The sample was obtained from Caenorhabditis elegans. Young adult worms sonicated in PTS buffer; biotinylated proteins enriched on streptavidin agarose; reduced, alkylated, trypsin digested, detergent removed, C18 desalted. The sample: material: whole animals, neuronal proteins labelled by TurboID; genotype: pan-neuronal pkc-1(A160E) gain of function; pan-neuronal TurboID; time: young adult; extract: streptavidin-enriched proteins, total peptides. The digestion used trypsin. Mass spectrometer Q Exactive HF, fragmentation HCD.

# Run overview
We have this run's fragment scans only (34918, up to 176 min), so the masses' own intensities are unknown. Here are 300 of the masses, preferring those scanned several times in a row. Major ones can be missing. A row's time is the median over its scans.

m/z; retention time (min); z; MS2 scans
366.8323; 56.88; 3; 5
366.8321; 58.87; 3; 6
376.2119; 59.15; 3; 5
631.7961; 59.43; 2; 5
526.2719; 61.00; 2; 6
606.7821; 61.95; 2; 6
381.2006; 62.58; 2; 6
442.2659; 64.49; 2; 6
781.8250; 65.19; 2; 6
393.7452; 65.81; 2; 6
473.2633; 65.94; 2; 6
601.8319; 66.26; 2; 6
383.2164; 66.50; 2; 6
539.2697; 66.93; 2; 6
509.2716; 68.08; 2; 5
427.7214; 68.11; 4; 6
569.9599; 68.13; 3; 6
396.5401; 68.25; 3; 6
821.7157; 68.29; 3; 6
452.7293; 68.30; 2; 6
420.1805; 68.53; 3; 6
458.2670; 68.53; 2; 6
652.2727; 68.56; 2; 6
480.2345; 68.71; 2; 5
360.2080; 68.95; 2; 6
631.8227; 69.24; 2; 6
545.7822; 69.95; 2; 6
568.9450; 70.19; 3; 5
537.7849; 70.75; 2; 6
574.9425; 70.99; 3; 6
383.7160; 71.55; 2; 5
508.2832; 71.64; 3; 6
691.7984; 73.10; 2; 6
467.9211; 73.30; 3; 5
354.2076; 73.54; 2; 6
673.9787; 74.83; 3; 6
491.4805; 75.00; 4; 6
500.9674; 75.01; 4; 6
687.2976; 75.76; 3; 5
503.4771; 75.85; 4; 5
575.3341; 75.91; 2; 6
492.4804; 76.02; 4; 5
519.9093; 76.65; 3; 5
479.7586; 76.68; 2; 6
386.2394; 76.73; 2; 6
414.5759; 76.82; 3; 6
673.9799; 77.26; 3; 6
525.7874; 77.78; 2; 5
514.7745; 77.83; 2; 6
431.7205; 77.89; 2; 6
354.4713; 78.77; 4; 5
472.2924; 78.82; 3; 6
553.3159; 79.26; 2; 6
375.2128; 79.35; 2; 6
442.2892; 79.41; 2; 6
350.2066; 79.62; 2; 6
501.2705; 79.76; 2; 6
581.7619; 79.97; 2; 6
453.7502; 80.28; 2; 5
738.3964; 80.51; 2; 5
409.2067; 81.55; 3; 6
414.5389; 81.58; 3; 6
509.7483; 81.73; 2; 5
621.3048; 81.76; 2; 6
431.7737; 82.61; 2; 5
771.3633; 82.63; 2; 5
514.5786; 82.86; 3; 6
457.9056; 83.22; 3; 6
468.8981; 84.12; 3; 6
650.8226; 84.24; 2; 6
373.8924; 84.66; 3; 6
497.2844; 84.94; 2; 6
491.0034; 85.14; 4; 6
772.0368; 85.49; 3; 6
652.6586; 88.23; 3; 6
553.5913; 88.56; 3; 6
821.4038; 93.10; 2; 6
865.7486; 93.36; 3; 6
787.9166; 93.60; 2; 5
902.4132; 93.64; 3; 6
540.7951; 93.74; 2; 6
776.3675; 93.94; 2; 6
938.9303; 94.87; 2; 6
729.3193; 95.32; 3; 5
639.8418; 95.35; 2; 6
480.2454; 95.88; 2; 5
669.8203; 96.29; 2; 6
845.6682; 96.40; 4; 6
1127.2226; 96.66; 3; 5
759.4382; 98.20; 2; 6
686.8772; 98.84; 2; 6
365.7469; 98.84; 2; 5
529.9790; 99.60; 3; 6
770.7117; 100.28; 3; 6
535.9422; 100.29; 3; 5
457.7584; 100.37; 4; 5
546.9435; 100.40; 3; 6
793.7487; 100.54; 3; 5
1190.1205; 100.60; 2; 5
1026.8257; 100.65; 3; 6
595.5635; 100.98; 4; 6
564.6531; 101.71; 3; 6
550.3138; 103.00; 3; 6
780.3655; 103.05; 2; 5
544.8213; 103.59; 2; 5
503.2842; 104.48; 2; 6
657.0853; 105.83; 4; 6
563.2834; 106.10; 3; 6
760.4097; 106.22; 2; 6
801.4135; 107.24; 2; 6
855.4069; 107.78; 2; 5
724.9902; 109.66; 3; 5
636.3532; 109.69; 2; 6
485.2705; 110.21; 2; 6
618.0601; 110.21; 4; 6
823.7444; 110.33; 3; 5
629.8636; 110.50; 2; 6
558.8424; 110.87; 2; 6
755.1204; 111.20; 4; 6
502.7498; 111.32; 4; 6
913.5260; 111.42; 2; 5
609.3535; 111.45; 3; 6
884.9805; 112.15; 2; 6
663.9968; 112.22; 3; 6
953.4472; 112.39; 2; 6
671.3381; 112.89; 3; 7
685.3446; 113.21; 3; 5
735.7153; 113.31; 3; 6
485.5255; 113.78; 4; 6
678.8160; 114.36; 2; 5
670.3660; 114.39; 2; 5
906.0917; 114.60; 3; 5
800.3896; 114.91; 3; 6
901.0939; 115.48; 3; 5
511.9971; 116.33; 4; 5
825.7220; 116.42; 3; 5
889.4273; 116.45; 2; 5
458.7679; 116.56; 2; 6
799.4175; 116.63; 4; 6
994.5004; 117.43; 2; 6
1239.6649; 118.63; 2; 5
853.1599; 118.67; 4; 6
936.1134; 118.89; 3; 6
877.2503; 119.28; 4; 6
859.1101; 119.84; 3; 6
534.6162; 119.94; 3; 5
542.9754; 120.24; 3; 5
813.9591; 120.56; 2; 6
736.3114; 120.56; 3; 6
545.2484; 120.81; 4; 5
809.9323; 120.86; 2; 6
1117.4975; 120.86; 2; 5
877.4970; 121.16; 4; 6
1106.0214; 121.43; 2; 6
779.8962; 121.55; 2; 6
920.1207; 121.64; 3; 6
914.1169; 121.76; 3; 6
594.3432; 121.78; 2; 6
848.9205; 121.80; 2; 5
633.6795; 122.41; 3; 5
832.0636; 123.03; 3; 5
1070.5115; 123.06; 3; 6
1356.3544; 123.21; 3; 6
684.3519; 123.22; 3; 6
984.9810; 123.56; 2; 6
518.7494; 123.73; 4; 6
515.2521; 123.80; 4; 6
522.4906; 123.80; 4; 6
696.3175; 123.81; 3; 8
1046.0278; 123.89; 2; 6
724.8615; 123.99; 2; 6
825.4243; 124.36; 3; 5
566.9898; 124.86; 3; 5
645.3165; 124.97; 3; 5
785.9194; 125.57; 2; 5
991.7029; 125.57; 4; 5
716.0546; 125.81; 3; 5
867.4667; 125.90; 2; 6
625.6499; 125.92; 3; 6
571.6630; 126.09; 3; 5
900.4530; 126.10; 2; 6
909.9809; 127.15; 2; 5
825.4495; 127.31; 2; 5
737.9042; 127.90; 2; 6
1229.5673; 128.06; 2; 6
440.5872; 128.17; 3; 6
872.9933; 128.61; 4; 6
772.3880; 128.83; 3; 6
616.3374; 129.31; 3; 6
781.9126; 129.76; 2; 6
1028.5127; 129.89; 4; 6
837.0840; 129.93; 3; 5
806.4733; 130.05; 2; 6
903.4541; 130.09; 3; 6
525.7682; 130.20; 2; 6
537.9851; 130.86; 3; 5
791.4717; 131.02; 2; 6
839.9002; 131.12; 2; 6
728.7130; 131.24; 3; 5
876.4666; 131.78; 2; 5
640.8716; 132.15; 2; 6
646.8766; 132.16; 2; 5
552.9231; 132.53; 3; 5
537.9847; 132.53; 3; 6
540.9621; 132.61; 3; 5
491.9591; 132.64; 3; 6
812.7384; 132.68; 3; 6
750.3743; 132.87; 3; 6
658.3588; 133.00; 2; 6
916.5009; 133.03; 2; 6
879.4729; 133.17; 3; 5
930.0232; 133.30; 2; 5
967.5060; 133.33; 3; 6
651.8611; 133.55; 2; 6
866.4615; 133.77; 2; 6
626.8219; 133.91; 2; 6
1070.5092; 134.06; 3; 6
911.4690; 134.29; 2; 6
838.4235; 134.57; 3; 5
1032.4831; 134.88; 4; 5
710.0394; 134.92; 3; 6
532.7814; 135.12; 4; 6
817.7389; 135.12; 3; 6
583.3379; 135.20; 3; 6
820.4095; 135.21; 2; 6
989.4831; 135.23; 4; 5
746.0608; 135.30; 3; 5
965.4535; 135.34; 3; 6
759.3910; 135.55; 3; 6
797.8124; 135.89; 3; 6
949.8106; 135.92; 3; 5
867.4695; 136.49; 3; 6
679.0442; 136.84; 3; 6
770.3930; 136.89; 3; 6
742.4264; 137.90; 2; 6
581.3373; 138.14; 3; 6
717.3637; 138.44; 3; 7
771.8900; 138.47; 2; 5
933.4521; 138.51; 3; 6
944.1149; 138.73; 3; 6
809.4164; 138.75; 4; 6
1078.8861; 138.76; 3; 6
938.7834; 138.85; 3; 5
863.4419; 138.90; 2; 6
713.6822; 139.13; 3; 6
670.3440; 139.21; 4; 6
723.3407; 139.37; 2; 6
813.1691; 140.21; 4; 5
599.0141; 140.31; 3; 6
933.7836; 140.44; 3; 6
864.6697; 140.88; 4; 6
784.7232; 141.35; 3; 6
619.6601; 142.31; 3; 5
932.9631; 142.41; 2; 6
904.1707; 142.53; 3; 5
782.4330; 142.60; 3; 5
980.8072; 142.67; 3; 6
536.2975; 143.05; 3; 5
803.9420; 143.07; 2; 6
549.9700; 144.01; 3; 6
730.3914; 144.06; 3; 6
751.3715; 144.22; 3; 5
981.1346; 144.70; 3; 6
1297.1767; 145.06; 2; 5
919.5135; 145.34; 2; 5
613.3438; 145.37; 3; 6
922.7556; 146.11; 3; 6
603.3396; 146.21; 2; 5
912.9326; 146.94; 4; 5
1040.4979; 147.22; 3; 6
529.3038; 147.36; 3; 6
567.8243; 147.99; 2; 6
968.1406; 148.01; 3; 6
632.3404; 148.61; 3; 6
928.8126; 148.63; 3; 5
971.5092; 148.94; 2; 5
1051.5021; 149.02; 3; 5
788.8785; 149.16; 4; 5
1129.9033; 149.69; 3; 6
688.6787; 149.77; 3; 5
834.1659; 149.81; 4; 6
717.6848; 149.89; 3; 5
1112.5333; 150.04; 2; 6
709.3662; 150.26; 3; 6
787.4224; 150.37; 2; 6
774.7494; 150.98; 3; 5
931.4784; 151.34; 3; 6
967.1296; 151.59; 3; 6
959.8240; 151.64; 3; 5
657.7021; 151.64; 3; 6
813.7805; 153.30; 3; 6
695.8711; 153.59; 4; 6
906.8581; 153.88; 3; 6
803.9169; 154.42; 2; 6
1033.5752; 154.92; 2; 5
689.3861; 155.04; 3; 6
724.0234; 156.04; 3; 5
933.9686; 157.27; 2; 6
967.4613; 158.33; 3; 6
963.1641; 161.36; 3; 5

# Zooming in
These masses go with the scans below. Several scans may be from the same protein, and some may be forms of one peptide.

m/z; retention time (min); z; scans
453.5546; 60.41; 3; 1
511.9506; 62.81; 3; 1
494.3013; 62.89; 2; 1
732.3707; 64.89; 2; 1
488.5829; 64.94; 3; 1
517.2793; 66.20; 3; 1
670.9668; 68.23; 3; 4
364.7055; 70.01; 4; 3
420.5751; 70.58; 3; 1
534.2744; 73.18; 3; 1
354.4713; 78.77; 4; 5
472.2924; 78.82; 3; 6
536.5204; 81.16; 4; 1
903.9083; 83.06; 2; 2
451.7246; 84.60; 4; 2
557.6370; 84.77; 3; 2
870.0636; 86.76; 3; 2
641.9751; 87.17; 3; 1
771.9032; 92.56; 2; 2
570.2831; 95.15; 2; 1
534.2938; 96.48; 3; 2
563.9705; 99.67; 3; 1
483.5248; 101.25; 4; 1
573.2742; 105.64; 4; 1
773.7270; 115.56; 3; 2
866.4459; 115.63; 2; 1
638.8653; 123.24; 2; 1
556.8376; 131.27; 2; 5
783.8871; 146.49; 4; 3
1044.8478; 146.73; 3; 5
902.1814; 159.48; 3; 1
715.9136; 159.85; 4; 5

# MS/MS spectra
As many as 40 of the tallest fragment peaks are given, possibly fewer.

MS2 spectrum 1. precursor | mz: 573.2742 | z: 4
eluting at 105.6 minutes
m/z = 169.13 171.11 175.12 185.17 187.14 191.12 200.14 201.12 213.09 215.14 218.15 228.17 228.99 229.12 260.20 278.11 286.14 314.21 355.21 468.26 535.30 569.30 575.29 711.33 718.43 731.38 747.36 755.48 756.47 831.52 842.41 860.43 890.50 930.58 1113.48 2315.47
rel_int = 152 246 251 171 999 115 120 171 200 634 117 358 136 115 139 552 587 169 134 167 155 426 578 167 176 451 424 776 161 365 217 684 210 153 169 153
Candidate: NDNVPHMYAAFAVEGVGYAHK, 0.90
Source protein: Cytochrome b-c1 complex subunit 1, mitochondrial (ucr-1, P98080)
Annotation:
286.14  VEG internal
355.21  y3
575.29  y5
731.38  y7
842.41  y8-H2O
860.43  y8
1113.48  b10

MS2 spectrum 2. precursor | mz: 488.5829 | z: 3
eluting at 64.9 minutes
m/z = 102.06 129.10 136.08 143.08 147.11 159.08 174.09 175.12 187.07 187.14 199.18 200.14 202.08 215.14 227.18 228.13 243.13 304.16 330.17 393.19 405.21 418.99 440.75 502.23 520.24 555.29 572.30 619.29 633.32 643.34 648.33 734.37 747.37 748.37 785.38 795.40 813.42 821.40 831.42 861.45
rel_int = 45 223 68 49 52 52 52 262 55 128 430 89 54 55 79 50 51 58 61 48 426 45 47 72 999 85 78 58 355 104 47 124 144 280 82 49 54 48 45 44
Candidate: NSKLEASTIDTER, 0.99
Source protein: Cytochrome b-c1 complex subunit 1, mitochondrial (ucr-1, P98080)
Annotation:
102.06  imm. E
159.08  AS internal
174.09  a2
175.12  y1
187.14  TI-CO internal
202.08  b2
215.14  TI internal
243.13  LE internal
304.16  y2
330.17  b3
405.21  y3
502.23  y4-H2O
520.24  y4
572.30  b5
633.32  y5
643.34  b6
734.37  y6
813.42  b8-H2O
821.40  y7
831.42  b8

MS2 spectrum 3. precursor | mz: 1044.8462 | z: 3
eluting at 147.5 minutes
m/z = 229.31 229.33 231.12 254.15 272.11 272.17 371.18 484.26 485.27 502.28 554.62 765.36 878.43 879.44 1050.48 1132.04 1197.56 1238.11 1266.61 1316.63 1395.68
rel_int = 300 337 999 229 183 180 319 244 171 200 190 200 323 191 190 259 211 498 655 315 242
Candidate: MVLSAVGGGVSNVSSLADKYFGDLSNEYPR, 0.90
Source protein: Cytochrome b-c1 complex subunit 1, mitochondrial (ucr-1, P98080)
Annotation:
231.12  b2
272.17  y2
484.26  b5-H2O
502.28  b5
765.36  y6
878.43  y7
1050.48  y9
1197.56  y10
1238.11  y23^2+
1266.61  y24^2+

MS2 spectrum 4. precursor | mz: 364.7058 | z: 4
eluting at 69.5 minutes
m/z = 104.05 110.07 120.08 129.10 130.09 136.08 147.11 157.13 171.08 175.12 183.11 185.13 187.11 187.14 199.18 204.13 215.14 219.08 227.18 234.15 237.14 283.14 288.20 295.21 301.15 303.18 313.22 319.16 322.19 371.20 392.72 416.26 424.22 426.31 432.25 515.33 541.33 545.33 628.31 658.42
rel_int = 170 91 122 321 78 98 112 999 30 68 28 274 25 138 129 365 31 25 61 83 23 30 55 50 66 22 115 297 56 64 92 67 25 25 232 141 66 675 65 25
Candidate: unassigned

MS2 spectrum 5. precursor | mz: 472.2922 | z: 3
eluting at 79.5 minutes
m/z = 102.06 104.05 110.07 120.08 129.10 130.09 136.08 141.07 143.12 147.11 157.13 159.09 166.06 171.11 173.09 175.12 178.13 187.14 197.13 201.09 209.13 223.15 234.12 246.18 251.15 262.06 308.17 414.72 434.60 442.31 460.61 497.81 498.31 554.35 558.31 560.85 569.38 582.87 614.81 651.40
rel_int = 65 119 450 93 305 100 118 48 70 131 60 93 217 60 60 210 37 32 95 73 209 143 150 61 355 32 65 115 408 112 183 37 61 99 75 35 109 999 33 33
Candidate: LHGITPARPIALR, 0.99
Source protein: Large ribosomal subunit protein eL34 (rpl-34, A3QMC5)
Annotation:
110.07  imm. H
143.12  GI-CO internal
171.11  GI internal
175.12  y1
223.15  a2
251.15  b2
308.17  b3
434.60  y12^3+
497.81  y9^2+
554.35  y10^2+
569.38  y5
582.87  y11^2+
651.40  y12^2+

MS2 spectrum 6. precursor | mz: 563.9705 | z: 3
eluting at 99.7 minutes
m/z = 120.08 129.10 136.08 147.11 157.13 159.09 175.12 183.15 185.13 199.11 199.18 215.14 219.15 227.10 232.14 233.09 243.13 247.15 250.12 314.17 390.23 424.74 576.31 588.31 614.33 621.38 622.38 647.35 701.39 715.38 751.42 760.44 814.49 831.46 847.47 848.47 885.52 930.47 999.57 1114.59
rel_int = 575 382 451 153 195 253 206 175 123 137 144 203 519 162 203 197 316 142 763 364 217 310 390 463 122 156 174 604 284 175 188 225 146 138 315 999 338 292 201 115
Candidate: VFNSKDPAAIAWGSVK, 0.99
Source protein: Glyceraldehyde-3-phosphate dehydrogenase 1 (gpd-1, P04970) (or a close relative)
Annotation:
120.08  imm. F
129.10  y1-H2O
147.11  y1
159.09  imm. W
219.15  a2
247.15  b2
390.23  y4
576.31  b5
647.35  y6
760.44  y7
930.47  b9
999.57  y10
1114.59  b11

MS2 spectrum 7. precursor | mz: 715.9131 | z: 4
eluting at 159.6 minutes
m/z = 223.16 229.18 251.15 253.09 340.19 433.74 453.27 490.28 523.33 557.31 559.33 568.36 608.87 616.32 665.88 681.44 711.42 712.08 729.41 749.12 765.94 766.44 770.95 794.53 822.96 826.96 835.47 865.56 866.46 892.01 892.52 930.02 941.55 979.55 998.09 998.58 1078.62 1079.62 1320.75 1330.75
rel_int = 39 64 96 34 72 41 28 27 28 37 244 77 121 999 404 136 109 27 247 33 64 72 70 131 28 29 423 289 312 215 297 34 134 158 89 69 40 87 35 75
Candidate: RAQLVLIAHDVNPLEIVLHLPALC[+57.0215]R, 0.99
Source protein: Large ribosomal subunit protein eL8 (rpl-7A, Q966C6)
Annotation:
223.16  LH-CO internal
251.15  LH internal
253.09  HD internal
340.19  PLE internal
433.74  y7^2+
453.27  PLEI internal
490.28  y8^2+
557.31  b15^3+
559.33  b10^2+
568.36  b5
608.87  b11^2+
616.32  y5
665.88  b12^2+
681.44  b6
711.42  b19^3+
729.41  y6
749.12  b20^3+
765.94  y13^2+
766.44  y13^2+ M+1
770.95  b14^2+
794.53  b7
822.96  y14^2+
826.96  b15-NH3^2+
835.47  b15^2+
865.56  b8
866.46  y7
892.01  b16^2+
892.52  b16^2+ M+1
930.02  y16^2+
941.55  b17^2+
979.55  y8
998.09  b18^2+
1078.62  y9
1320.75  y11
1330.75  b12

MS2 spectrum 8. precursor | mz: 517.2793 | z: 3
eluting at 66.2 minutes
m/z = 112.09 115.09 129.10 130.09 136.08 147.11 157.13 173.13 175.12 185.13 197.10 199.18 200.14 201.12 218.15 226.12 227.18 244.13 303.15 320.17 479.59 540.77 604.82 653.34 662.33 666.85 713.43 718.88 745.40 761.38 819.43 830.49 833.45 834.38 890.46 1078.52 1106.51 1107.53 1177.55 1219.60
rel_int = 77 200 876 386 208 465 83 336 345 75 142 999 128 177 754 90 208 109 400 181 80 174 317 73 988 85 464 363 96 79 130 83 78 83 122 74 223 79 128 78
Candidate: LLDKYRPESTEAK, 0.99
Source protein: Large ribosomal subunit protein eL8 (rpl-7A, Q966C6)
Annotation:
112.09  imm. R-NH3
129.10  y1-H2O
130.09  y1-NH3
136.08  imm. Y
147.11  y1
199.18  a2
200.14  y2-H2O
201.12  y2-NH3
218.15  y2
227.18  b2
244.13  DK internal
320.17  YR internal
479.59  y12^3+
540.77  y9^2+
604.82  y10^2+
662.33  y11^2+
666.85  b11^2+
718.88  y12^2+
761.38  y7

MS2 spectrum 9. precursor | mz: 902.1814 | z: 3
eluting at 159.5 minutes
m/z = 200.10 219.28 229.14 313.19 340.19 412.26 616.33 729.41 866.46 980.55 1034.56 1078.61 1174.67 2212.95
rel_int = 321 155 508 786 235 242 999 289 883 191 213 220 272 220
Relative to scan 7, the neutral mass is about 156.10 Da lighter. The peaks in common include scan 7's y5, y6, y7 and y9. Moved by the same mass: that scan's b5 to 412.26 (b4 here), b12 to 1174.67 (b11 here).
Candidate: AQLVLIAHDVNPLEIVLHLPALC[+57.0215]R, 0.90
Source protein: Large ribosomal subunit protein eL8 (rpl-7A, Q966C6)
Annotation:
200.10  b2
313.19  b3
340.19  PLE internal
412.26  b4
616.33  y5
729.41  y6
866.46  y7
1078.61  y9
1174.67  b11

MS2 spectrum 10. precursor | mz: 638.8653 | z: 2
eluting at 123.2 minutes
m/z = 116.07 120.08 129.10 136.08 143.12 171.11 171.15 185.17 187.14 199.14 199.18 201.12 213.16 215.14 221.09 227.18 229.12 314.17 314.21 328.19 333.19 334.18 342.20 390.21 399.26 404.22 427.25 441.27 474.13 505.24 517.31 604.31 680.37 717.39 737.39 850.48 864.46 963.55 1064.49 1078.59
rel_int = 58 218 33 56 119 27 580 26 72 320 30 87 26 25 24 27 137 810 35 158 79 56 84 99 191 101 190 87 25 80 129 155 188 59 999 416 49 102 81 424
Candidate: VVDLIGYIATRG, 0.99
Source protein: Glyceraldehyde-3-phosphate dehydrogenase 1 (gpd-1, P04970) (or a close relative)
Annotation:
136.08  imm. Y
143.12  IG-CO internal
171.11  IG internal
171.15  a2
199.14  b2
199.18  LI-CO internal
201.12  DL-CO internal
221.09  GY internal
227.18  LI internal
229.12  DL internal
314.17  b3
328.19  VDL internal
333.19  y3
334.18  IGY internal
342.20  DLI internal
399.26  a4
404.22  y4
427.25  b4
441.27  VDLI internal
517.31  y5
680.37  y6
737.39  y7
850.48  y8
963.55  y9
1078.59  y10

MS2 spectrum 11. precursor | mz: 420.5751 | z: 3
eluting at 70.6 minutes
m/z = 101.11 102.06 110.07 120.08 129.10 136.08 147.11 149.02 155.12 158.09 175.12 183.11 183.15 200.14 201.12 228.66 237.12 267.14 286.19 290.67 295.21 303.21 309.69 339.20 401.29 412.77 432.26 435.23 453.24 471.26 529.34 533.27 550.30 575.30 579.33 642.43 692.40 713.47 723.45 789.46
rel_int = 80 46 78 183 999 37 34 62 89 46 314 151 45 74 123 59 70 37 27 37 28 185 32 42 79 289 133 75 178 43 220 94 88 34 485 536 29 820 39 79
Candidate: EVKNPLFEKR, 0.99
Source protein: Large ribosomal subunit protein eL8 (rpl-7A, Q966C6)
Annotation:
101.11  imm. K
102.06  a1
120.08  imm. F
158.09  y1-NH3
175.12  y1
201.12  a2
286.19  y2-NH3
303.21  y2
339.20  b3-H2O
432.26  y3
453.24  b4-H2O
471.26  b4
550.30  b5-H2O
579.33  y4
692.40  y5
789.46  y6
Likely co-fragmented peptide: KALQILR/2 at m/z 421.28, with b2 200.14, y3 401.29, y4 529.34, y5 642.43, y6 713.47

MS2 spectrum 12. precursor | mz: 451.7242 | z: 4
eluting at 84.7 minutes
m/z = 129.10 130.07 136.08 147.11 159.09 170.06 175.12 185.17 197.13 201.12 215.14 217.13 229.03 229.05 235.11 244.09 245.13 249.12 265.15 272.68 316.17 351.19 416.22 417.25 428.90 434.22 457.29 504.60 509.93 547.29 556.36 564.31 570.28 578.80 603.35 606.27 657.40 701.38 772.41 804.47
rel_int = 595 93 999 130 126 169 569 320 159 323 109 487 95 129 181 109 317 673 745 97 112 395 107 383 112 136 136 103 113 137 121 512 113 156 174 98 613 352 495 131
Candidate: FENEKNNGVAHFLER, 0.99
Source protein: Cytochrome b-c1 complex subunit 1, mitochondrial (ucr-1, P98080)
Annotation:
175.12  y1
249.12  a2
351.19  y5^2+
417.25  y3
428.90  y11^3+
509.93  y13^3+
547.29  y4-NH3
564.31  y4
570.28  y10-NH3^2+
578.80  y10^2+
701.38  y5
772.41  y6

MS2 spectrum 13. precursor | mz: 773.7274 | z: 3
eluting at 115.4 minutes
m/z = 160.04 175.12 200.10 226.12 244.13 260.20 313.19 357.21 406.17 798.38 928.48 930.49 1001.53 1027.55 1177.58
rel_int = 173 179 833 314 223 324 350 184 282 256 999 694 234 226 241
Candidate: DKLNNMVLFDQATYDKLYK, 0.90
Source protein: Small ribosomal subunit protein eS25 (rps-25, P52821)
Annotation:
200.10  QA internal
226.12  b2-H2O
244.13  b2
357.21  b3
798.38  b7-NH3
928.48  b8
930.49  y7
1001.53  y8

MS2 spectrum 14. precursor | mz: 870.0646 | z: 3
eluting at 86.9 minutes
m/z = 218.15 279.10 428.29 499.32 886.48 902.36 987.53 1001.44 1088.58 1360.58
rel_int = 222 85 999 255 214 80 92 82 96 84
Candidate: YDASNDHVVSNASC[+57.0215]TTNC[+57.0215]LAPLAK, 0.90
Source protein: Glyceraldehyde-3-phosphate dehydrogenase 1 (gpd-1, P04970)
Annotation:
218.15  y2
279.10  b2
428.29  y4
499.32  y5
886.48  y8
902.36  b8
987.53  y9
1001.44  b9
1088.58  y10
1360.58  b13

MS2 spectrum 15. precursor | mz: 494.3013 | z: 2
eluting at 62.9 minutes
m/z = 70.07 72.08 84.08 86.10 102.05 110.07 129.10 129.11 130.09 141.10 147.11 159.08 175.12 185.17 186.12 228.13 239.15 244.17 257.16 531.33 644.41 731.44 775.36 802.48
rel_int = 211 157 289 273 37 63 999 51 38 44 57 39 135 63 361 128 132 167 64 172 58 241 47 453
Candidate: GKASLGTVVR, 0.99
Source protein: Large ribosomal subunit protein eL8 (rpl-7A, Q966C6)
Annotation:
72.08  imm. V
84.08  imm. K-NH3
86.10  imm. L/I
159.08  AS internal
175.12  y1
186.12  b2
239.15  b3-H2O
257.16  b3
531.33  y5
644.41  y6
731.44  y7
802.48  y8

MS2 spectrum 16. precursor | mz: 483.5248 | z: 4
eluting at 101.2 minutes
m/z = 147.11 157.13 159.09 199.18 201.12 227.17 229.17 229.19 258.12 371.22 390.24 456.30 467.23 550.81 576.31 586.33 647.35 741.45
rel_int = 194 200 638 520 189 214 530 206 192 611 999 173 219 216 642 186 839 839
Against scan 6, the neutral mass is about 241.18 Da heavier. The peaks in common include scan 6's y1, y4 and y6.
Candidate: IKVFNSKDPAAIAWGSVK, 0.90
Source protein: Glyceraldehyde-3-phosphate dehydrogenase 1 (gpd-1, P04970) (or a close relative)
Annotation:
147.11  y1
159.09  imm. W
258.12  AW internal
390.24  y4
550.81  b10^2+
576.31  y5
586.33  b11^2+
647.35  y6

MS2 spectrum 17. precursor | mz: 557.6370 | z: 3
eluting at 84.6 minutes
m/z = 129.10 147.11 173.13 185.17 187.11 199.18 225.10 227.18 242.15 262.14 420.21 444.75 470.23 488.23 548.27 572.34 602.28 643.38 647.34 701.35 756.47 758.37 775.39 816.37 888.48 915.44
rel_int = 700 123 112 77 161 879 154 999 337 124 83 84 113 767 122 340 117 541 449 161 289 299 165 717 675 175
Candidate: KTTAAVALVDVNPEDK, 0.99
Source protein: Large ribosomal subunit protein eL8 (rpl-7A, Q966C6)
Annotation:
129.10  y1-H2O
147.11  y1
242.15  AAV internal
262.14  y2
470.23  y4-H2O
488.23  y4
572.34  b6
602.28  y5
643.38  b7
701.35  y6
756.47  b8
816.37  y7
915.44  y8
Likely co-fragmented peptide: LLLQVQDASK/2 at m/z 557.83, with b2 227.18, y4 420.21, y5 548.27, y6 647.34, y7 775.39, y8 888.48

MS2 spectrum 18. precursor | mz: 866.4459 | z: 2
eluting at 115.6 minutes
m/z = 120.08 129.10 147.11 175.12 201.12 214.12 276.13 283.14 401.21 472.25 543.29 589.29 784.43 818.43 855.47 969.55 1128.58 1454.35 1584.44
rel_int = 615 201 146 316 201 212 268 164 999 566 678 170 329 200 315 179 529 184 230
Candidate: SLFQQC[+57.0215]IAQIAAPER, 0.99
Source protein: N-terminal acetyltransferase B complex subunit NAA25 homolog (cra-1, Q21986)
Annotation:
120.08  imm. F
175.12  y1
201.12  b2
276.13  FQ internal
401.21  y3
472.25  y4
543.29  y5
784.43  y7
855.47  y8
1128.58  y10

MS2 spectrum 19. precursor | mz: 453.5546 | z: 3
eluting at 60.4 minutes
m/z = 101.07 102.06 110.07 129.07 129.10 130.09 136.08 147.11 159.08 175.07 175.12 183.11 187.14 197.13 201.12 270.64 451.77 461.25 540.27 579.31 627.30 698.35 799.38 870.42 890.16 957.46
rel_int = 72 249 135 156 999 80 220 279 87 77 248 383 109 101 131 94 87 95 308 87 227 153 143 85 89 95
Candidate: AGSSVSATASPMHR, 0.99
Source protein: GHMP kinase C-terminal domain-containing protein (mvk-1, A0A8S4QB65)
Annotation:
101.07  a2
110.07  imm. H
129.07  b2
175.12  y1
270.64  y4^2+
540.27  y4
627.30  y5
698.35  y6
799.38  y7
870.42  y8
957.46  y9

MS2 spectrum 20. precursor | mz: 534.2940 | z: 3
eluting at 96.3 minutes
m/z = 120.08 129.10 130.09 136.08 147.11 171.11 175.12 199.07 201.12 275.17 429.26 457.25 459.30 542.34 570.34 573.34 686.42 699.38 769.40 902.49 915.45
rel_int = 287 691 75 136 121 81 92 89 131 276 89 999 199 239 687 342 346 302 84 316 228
Candidate: RASAALESELNAIGAK, 0.99
Source protein: Cytochrome b-c1 complex subunit 1, mitochondrial (ucr-1, P98080)
Annotation:
129.10  y1-H2O
130.09  y1-NH3
147.11  y1
171.11  IG internal
201.12  y2-NH3
275.17  y3
429.26  a5
457.25  b5
459.30  y5
542.34  a6
570.34  b6
573.34  y6
686.42  y7
699.38  b7
902.49  y9
915.45  b9

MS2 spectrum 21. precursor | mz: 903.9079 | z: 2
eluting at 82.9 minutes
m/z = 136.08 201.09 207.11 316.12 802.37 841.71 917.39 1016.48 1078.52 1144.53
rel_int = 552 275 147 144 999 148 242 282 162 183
Candidate: AYEDALQVDPSNEEAR, 0.90
Source protein: Stress-induced-phosphoprotein 1 (sti-1, O16259)
Annotation:
136.08  imm. Y
201.09  EA internal
207.11  a2
316.12  EDA internal
802.37  y7
917.39  y8
1016.48  y9
1144.53  y10

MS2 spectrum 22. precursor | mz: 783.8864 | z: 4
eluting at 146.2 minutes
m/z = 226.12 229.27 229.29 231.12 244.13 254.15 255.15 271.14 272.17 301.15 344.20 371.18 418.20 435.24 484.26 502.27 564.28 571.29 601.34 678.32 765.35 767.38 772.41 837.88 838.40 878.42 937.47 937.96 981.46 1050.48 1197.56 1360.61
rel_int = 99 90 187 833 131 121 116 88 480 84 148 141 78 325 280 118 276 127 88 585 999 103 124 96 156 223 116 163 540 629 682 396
The same neutral mass as scan 3, in a different charge state. Recurring here: that scan's b2, b5, y2, y6, y7, y9 and y10.
Candidate: MVLSAVGGGVSNVSSLADKYFGDLSNEYPR, 0.99
Source protein: Cytochrome b-c1 complex subunit 1, mitochondrial (ucr-1, P98080)
Annotation:
231.12  b2
244.13  DK internal
255.15  y2-NH3
271.14  VGGG internal
272.17  y2
301.15  VSN internal
344.20  b3
418.20  y3-NH3
435.24  y3
484.26  b5-H2O
502.27  b5
564.28  y4
601.34  b6
678.32  y5
765.35  y6
772.41  b9
837.88  y14^2+
878.42  y7
937.96  y16^2+
981.46  y17^2+
1050.48  y9
1197.56  y10
1360.61  y11

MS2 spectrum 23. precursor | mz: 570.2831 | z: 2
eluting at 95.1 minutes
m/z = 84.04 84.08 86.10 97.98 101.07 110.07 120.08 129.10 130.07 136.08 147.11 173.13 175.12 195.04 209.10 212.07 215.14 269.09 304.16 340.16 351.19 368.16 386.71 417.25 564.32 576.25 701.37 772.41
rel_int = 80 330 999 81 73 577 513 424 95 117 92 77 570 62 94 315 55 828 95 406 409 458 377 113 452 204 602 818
Candidate: N[-17.0265]NGVAHFLER, 0.35; else NN[-17.0265]GVAHFLER, 0.35; else another sequence or form, 0.30
Too few site-determining ions to place the modification firmly.
Source protein: Cytochrome b-c1 complex subunit 1, mitochondrial (ucr-1, P98080), if the peptide is right
Annotation under the best match:
84.04  imm. E-H2O
86.10  imm. L/I
110.07  imm. H
120.08  imm. F
175.12  y1
195.04  b2-NH3
209.10  AH internal
212.07  b2
269.09  b3
304.16  y2
340.16  a4
351.19  y5^2+
368.16  b4
386.71  y6^2+
417.25  y3
564.32  y4
576.25  b6
701.37  y5
772.41  y6

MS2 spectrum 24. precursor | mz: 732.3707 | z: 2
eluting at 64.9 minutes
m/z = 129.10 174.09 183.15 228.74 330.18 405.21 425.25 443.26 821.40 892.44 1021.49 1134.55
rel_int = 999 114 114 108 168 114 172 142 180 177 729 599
The same neutral mass as scan 2, in a different charge state and at about the same time. Recurring here: scan 2's b3, y3 and y7.
Candidate: NSKLEASTIDTER, 0.90
Source protein: Cytochrome b-c1 complex subunit 1, mitochondrial (ucr-1, P98080)
Annotation:
174.09  a2
330.18  b3
405.21  y3
425.25  b4-H2O
443.26  b4
821.40  y7
892.44  y8
1021.49  y9
1134.55  y10

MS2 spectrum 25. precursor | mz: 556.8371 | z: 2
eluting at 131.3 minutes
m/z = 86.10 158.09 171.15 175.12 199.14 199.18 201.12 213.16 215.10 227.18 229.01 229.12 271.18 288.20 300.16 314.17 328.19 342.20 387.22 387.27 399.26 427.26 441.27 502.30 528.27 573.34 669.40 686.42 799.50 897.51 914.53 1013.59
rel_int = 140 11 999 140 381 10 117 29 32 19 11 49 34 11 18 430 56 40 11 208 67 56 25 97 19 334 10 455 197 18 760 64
Candidate: VVDILADVLR, 0.99
Source protein: Cytochrome b-c1 complex subunit 1, mitochondrial (ucr-1, P98080)
Annotation:
86.10  imm. L/I
158.09  y1-NH3
171.15  a2
175.12  y1
199.14  b2
199.18  IL-CO internal
201.12  DI-CO internal
213.16  VL internal
215.10  VD internal
227.18  IL internal
229.12  DI internal
271.18  y2-NH3
288.20  y2
300.16  LAD internal
314.17  b3
328.19  VDI internal
342.20  DIL internal
387.27  y3
399.26  a4
427.26  b4
441.27  VDIL internal
502.30  y4
573.34  y5
669.40  y6-NH3
686.42  y6
799.50  y7
897.51  y8-NH3
914.53  y8
1013.59  y9

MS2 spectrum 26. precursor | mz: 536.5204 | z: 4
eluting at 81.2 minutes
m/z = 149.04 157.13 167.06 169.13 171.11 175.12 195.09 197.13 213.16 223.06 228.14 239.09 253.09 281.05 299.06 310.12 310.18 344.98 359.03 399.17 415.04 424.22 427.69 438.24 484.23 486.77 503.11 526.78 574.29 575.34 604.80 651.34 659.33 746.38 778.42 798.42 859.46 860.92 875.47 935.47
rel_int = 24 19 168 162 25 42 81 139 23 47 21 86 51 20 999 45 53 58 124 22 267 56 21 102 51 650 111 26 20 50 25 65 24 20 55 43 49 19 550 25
Candidate: IGHDHGVHNLQHFNINYK, 0.90
Source protein: Cytochrome b-c1 complex subunit 1, mitochondrial (ucr-1, P98080)
Annotation:
171.11  b2
310.18  y2
424.22  y3
484.23  b9^2+
574.29  y14^3+
604.80  b11^2+
651.34  y5
798.42  y6
860.92  y14^2+
935.47  y7

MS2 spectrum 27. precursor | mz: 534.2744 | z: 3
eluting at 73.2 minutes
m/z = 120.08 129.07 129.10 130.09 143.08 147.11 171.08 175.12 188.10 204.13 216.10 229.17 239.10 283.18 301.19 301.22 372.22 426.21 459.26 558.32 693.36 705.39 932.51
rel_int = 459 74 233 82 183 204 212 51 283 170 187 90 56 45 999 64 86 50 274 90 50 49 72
Candidate: NTTSQHGGLFVSAPGK, 0.99
Source protein: GHMP kinase C-terminal domain-containing protein (mvk-1, A0A8S4QB65)
Annotation:
120.08  imm. F
129.10  y1-H2O
130.09  y1-NH3
147.11  y1
188.10  a2
204.13  y2
216.10  b2
283.18  y3-H2O
301.19  y3
372.22  y4
459.26  y5
558.32  y6
693.36  y14^2+
705.39  y7
932.51  y10

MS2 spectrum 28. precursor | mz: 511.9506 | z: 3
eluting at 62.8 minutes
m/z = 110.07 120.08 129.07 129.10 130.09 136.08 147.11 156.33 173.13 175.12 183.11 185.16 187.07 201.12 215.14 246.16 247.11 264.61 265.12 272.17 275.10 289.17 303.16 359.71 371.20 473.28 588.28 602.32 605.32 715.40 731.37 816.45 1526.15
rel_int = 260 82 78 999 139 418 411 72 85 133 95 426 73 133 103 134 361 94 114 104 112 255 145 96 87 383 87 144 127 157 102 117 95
Candidate: KQNPHITPTELQK, 0.90
Source protein: Calx-beta domain-containing protein (ncx-2, H2KYP2)
Annotation:
110.07  imm. H
120.08  b2-H2O^2+
129.10  y1-H2O
130.09  y1-NH3
147.11  y1
303.16  b5^2+
359.71  b6^2+
588.28  b5-NH3
605.32  b5
715.40  y6
816.45  y7

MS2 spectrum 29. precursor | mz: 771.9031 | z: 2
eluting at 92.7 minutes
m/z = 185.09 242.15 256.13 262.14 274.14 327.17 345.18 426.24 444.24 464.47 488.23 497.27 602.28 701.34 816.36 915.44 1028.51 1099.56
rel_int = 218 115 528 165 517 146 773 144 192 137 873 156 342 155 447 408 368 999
Against scan 17, this peptide measures about 128.10 Da lighter. Recurring here: scan 17's y2, y4, y5, y6, y7 and y8. Moved by the same mass: that scan's b6 to 444.24 (b5 here).
Candidate: TTAAVALVDVNPEDK, 0.99
Source protein: Large ribosomal subunit protein eL8 (rpl-7A, Q966C6)
Annotation:
185.09  b2-H2O
242.15  AAV internal
256.13  b3-H2O
262.14  y2
274.14  b3
327.17  b4-H2O
345.18  b4
426.24  b5-H2O
444.24  b5
488.23  y4
497.27  b6-H2O
602.28  y5
701.34  y6
816.36  y7
915.44  y8
1028.51  y9
1099.56  y10

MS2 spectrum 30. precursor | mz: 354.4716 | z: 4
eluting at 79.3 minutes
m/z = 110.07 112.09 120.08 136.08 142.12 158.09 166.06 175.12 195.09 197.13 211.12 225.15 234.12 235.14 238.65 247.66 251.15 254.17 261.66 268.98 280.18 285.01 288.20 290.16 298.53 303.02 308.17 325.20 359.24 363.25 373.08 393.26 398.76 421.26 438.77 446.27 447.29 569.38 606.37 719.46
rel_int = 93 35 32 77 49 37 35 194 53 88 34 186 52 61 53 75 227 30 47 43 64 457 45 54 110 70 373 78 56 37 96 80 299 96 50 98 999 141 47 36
The same neutral mass as scan 5, at another charge and at about the same time. Recurring here: that scan's b2, b3, y1 and y5.
Candidate: LHGITPARPIALR, 0.99
Source protein: Large ribosomal subunit protein eL34 (rpl-34, A3QMC5)
Annotation:
110.07  imm. H
112.09  imm. R-NH3
158.09  y1-NH3
175.12  y1
195.09  HG internal
251.15  b2
261.66  b5^2+
280.18  a3
288.20  y2
290.16  b3-H2O
298.53  y8^3+
308.17  b3
325.20  PAR internal
359.24  y3
363.25  y6^2+
393.26  a4
398.76  y7^2+
421.26  b4
438.77  y8-NH3^2+
447.29  y8^2+
569.38  y5
606.37  PARPIA internal

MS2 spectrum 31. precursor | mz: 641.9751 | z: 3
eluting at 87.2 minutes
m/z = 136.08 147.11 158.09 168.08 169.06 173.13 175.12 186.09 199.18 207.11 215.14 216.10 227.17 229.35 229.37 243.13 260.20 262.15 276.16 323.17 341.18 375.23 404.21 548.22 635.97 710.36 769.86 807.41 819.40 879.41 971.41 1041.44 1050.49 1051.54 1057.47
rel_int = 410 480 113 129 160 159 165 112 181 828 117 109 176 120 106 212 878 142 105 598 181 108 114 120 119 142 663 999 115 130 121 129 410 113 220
Candidate: QGTVGDNTTDKPGMFDLK, 0.90
Source protein: Acyl-CoA-binding protein homolog 1 (acbp-1, O01805)
Annotation:
147.11  y1
158.09  a2
168.08  b2-H2O
169.06  b2-NH3
186.09  b2
216.10  NT internal
260.20  y2
341.18  DKP internal
375.23  y3
404.21  y7^2+
548.22  PGMFD internal
635.97  precursor-H2O^3+
710.36  y6
769.86  y14^2+
807.41  y7
819.40  y15^2+
971.41  b10-H2O

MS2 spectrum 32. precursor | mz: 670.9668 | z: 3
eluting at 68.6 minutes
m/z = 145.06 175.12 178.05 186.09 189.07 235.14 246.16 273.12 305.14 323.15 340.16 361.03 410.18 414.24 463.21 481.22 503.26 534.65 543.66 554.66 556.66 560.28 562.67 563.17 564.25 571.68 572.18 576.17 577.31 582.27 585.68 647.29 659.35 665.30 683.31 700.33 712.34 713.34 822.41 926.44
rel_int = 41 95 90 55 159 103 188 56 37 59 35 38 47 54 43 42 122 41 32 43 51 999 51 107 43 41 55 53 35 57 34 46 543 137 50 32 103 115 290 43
Candidate: no confident match

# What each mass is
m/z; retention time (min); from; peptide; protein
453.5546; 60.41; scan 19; AGSSVSATASPMHR; mvk-1
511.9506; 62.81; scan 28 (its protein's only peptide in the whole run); KQNPHITPTELQK; ncx-2 (rests on one peptide)
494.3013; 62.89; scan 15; GKASLGTVVR; rpl-7A
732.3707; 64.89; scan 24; NSKLEASTIDTER; ucr-1
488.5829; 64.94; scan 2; NSKLEASTIDTER; ucr-1
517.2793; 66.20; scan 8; LLDKYRPESTEAK; rpl-7A
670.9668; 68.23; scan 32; unlabelled; -
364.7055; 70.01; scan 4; unlabelled; -
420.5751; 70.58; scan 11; EVKNPLFEKR; rpl-7A
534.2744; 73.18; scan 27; NTTSQHGGLFVSAPGK; mvk-1
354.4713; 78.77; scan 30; LHGITPARPIALR; rpl-34
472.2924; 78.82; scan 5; LHGITPARPIALR; rpl-34
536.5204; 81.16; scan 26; IGHDHGVHNLQHFNINYK; ucr-1
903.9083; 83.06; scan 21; AYEDALQVDPSNEEAR; sti-1
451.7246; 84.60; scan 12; FENEKNNGVAHFLER; ucr-1
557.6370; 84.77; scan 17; KTTAAVALVDVNPEDK; rpl-7A
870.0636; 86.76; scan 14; YDASNDHVVSNASC[+57.0215]TTNC[+57.0215]LAPLAK; gpd-1
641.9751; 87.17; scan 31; QGTVGDNTTDKPGMFDLK; acbp-1
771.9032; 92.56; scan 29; TTAAVALVDVNPEDK; rpl-7A
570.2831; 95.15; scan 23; N[-17.0265]NGVAHFLER (only a guess); ucr-1, if the peptide is right
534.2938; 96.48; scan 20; RASAALESELNAIGAK; ucr-1
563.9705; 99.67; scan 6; VFNSKDPAAIAWGSVK; gpd-1 (or a close relative)
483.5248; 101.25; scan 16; IKVFNSKDPAAIAWGSVK; gpd-1 (or a close relative)
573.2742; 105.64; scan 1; NDNVPHMYAAFAVEGVGYAHK; ucr-1
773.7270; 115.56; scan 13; DKLNNMVLFDQATYDKLYK; rps-25
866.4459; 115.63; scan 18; SLFQQC[+57.0215]IAQIAAPER; cra-1
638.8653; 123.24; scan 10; VVDLIGYIATRG; gpd-1 (or a close relative)
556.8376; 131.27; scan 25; VVDILADVLR; ucr-1
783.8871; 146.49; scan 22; MVLSAVGGGVSNVSSLADKYFGDLSNEYPR; ucr-1
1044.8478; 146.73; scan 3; MVLSAVGGGVSNVSSLADKYFGDLSNEYPR; ucr-1
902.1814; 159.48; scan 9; AQLVLIAHDVNPLEIVLHLPALC[+57.0215]R; rpl-7A
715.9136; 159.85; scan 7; RAQLVLIAHDVNPLEIVLHLPALC[+57.0215]R; rpl-7A

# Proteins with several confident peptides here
- Scans 1, 2, 3, 12, 20, 22, 24, 25 and 26: 7 peptides of Cytochrome b-c1 complex subunit 1, mitochondrial (ucr-1, P98080). These scans cover residues 71-85, 94-109, 133-155, 219-248, 267-287 and 320-337 of its 471 residues. Scan 23 may belong here too.
- Scans 6, 10, 14 and 16: 4 peptides of Glyceraldehyde-3-phosphate dehydrogenase 1 (gpd-1, P04970). These scans cover residues 79-96, 145-168 and 330-341 of its 341 residues. 3 of the peptides could also come from a close relative.
- Scans 7, 8, 9, 11, 15, 17 and 29: 7 peptides of Large ribosomal subunit protein eL8 (rpl-7A, Q966C6). These scans cover residues 27-36, 99-111, 152-176, 187-196 and 198-213 of its 265 residues.
- Scans 19 and 27: 2 peptides of GHMP kinase C-terminal domain-containing protein (mvk-1, A0A8S4QB65). These scans cover residues 129-158 of its 737 residues.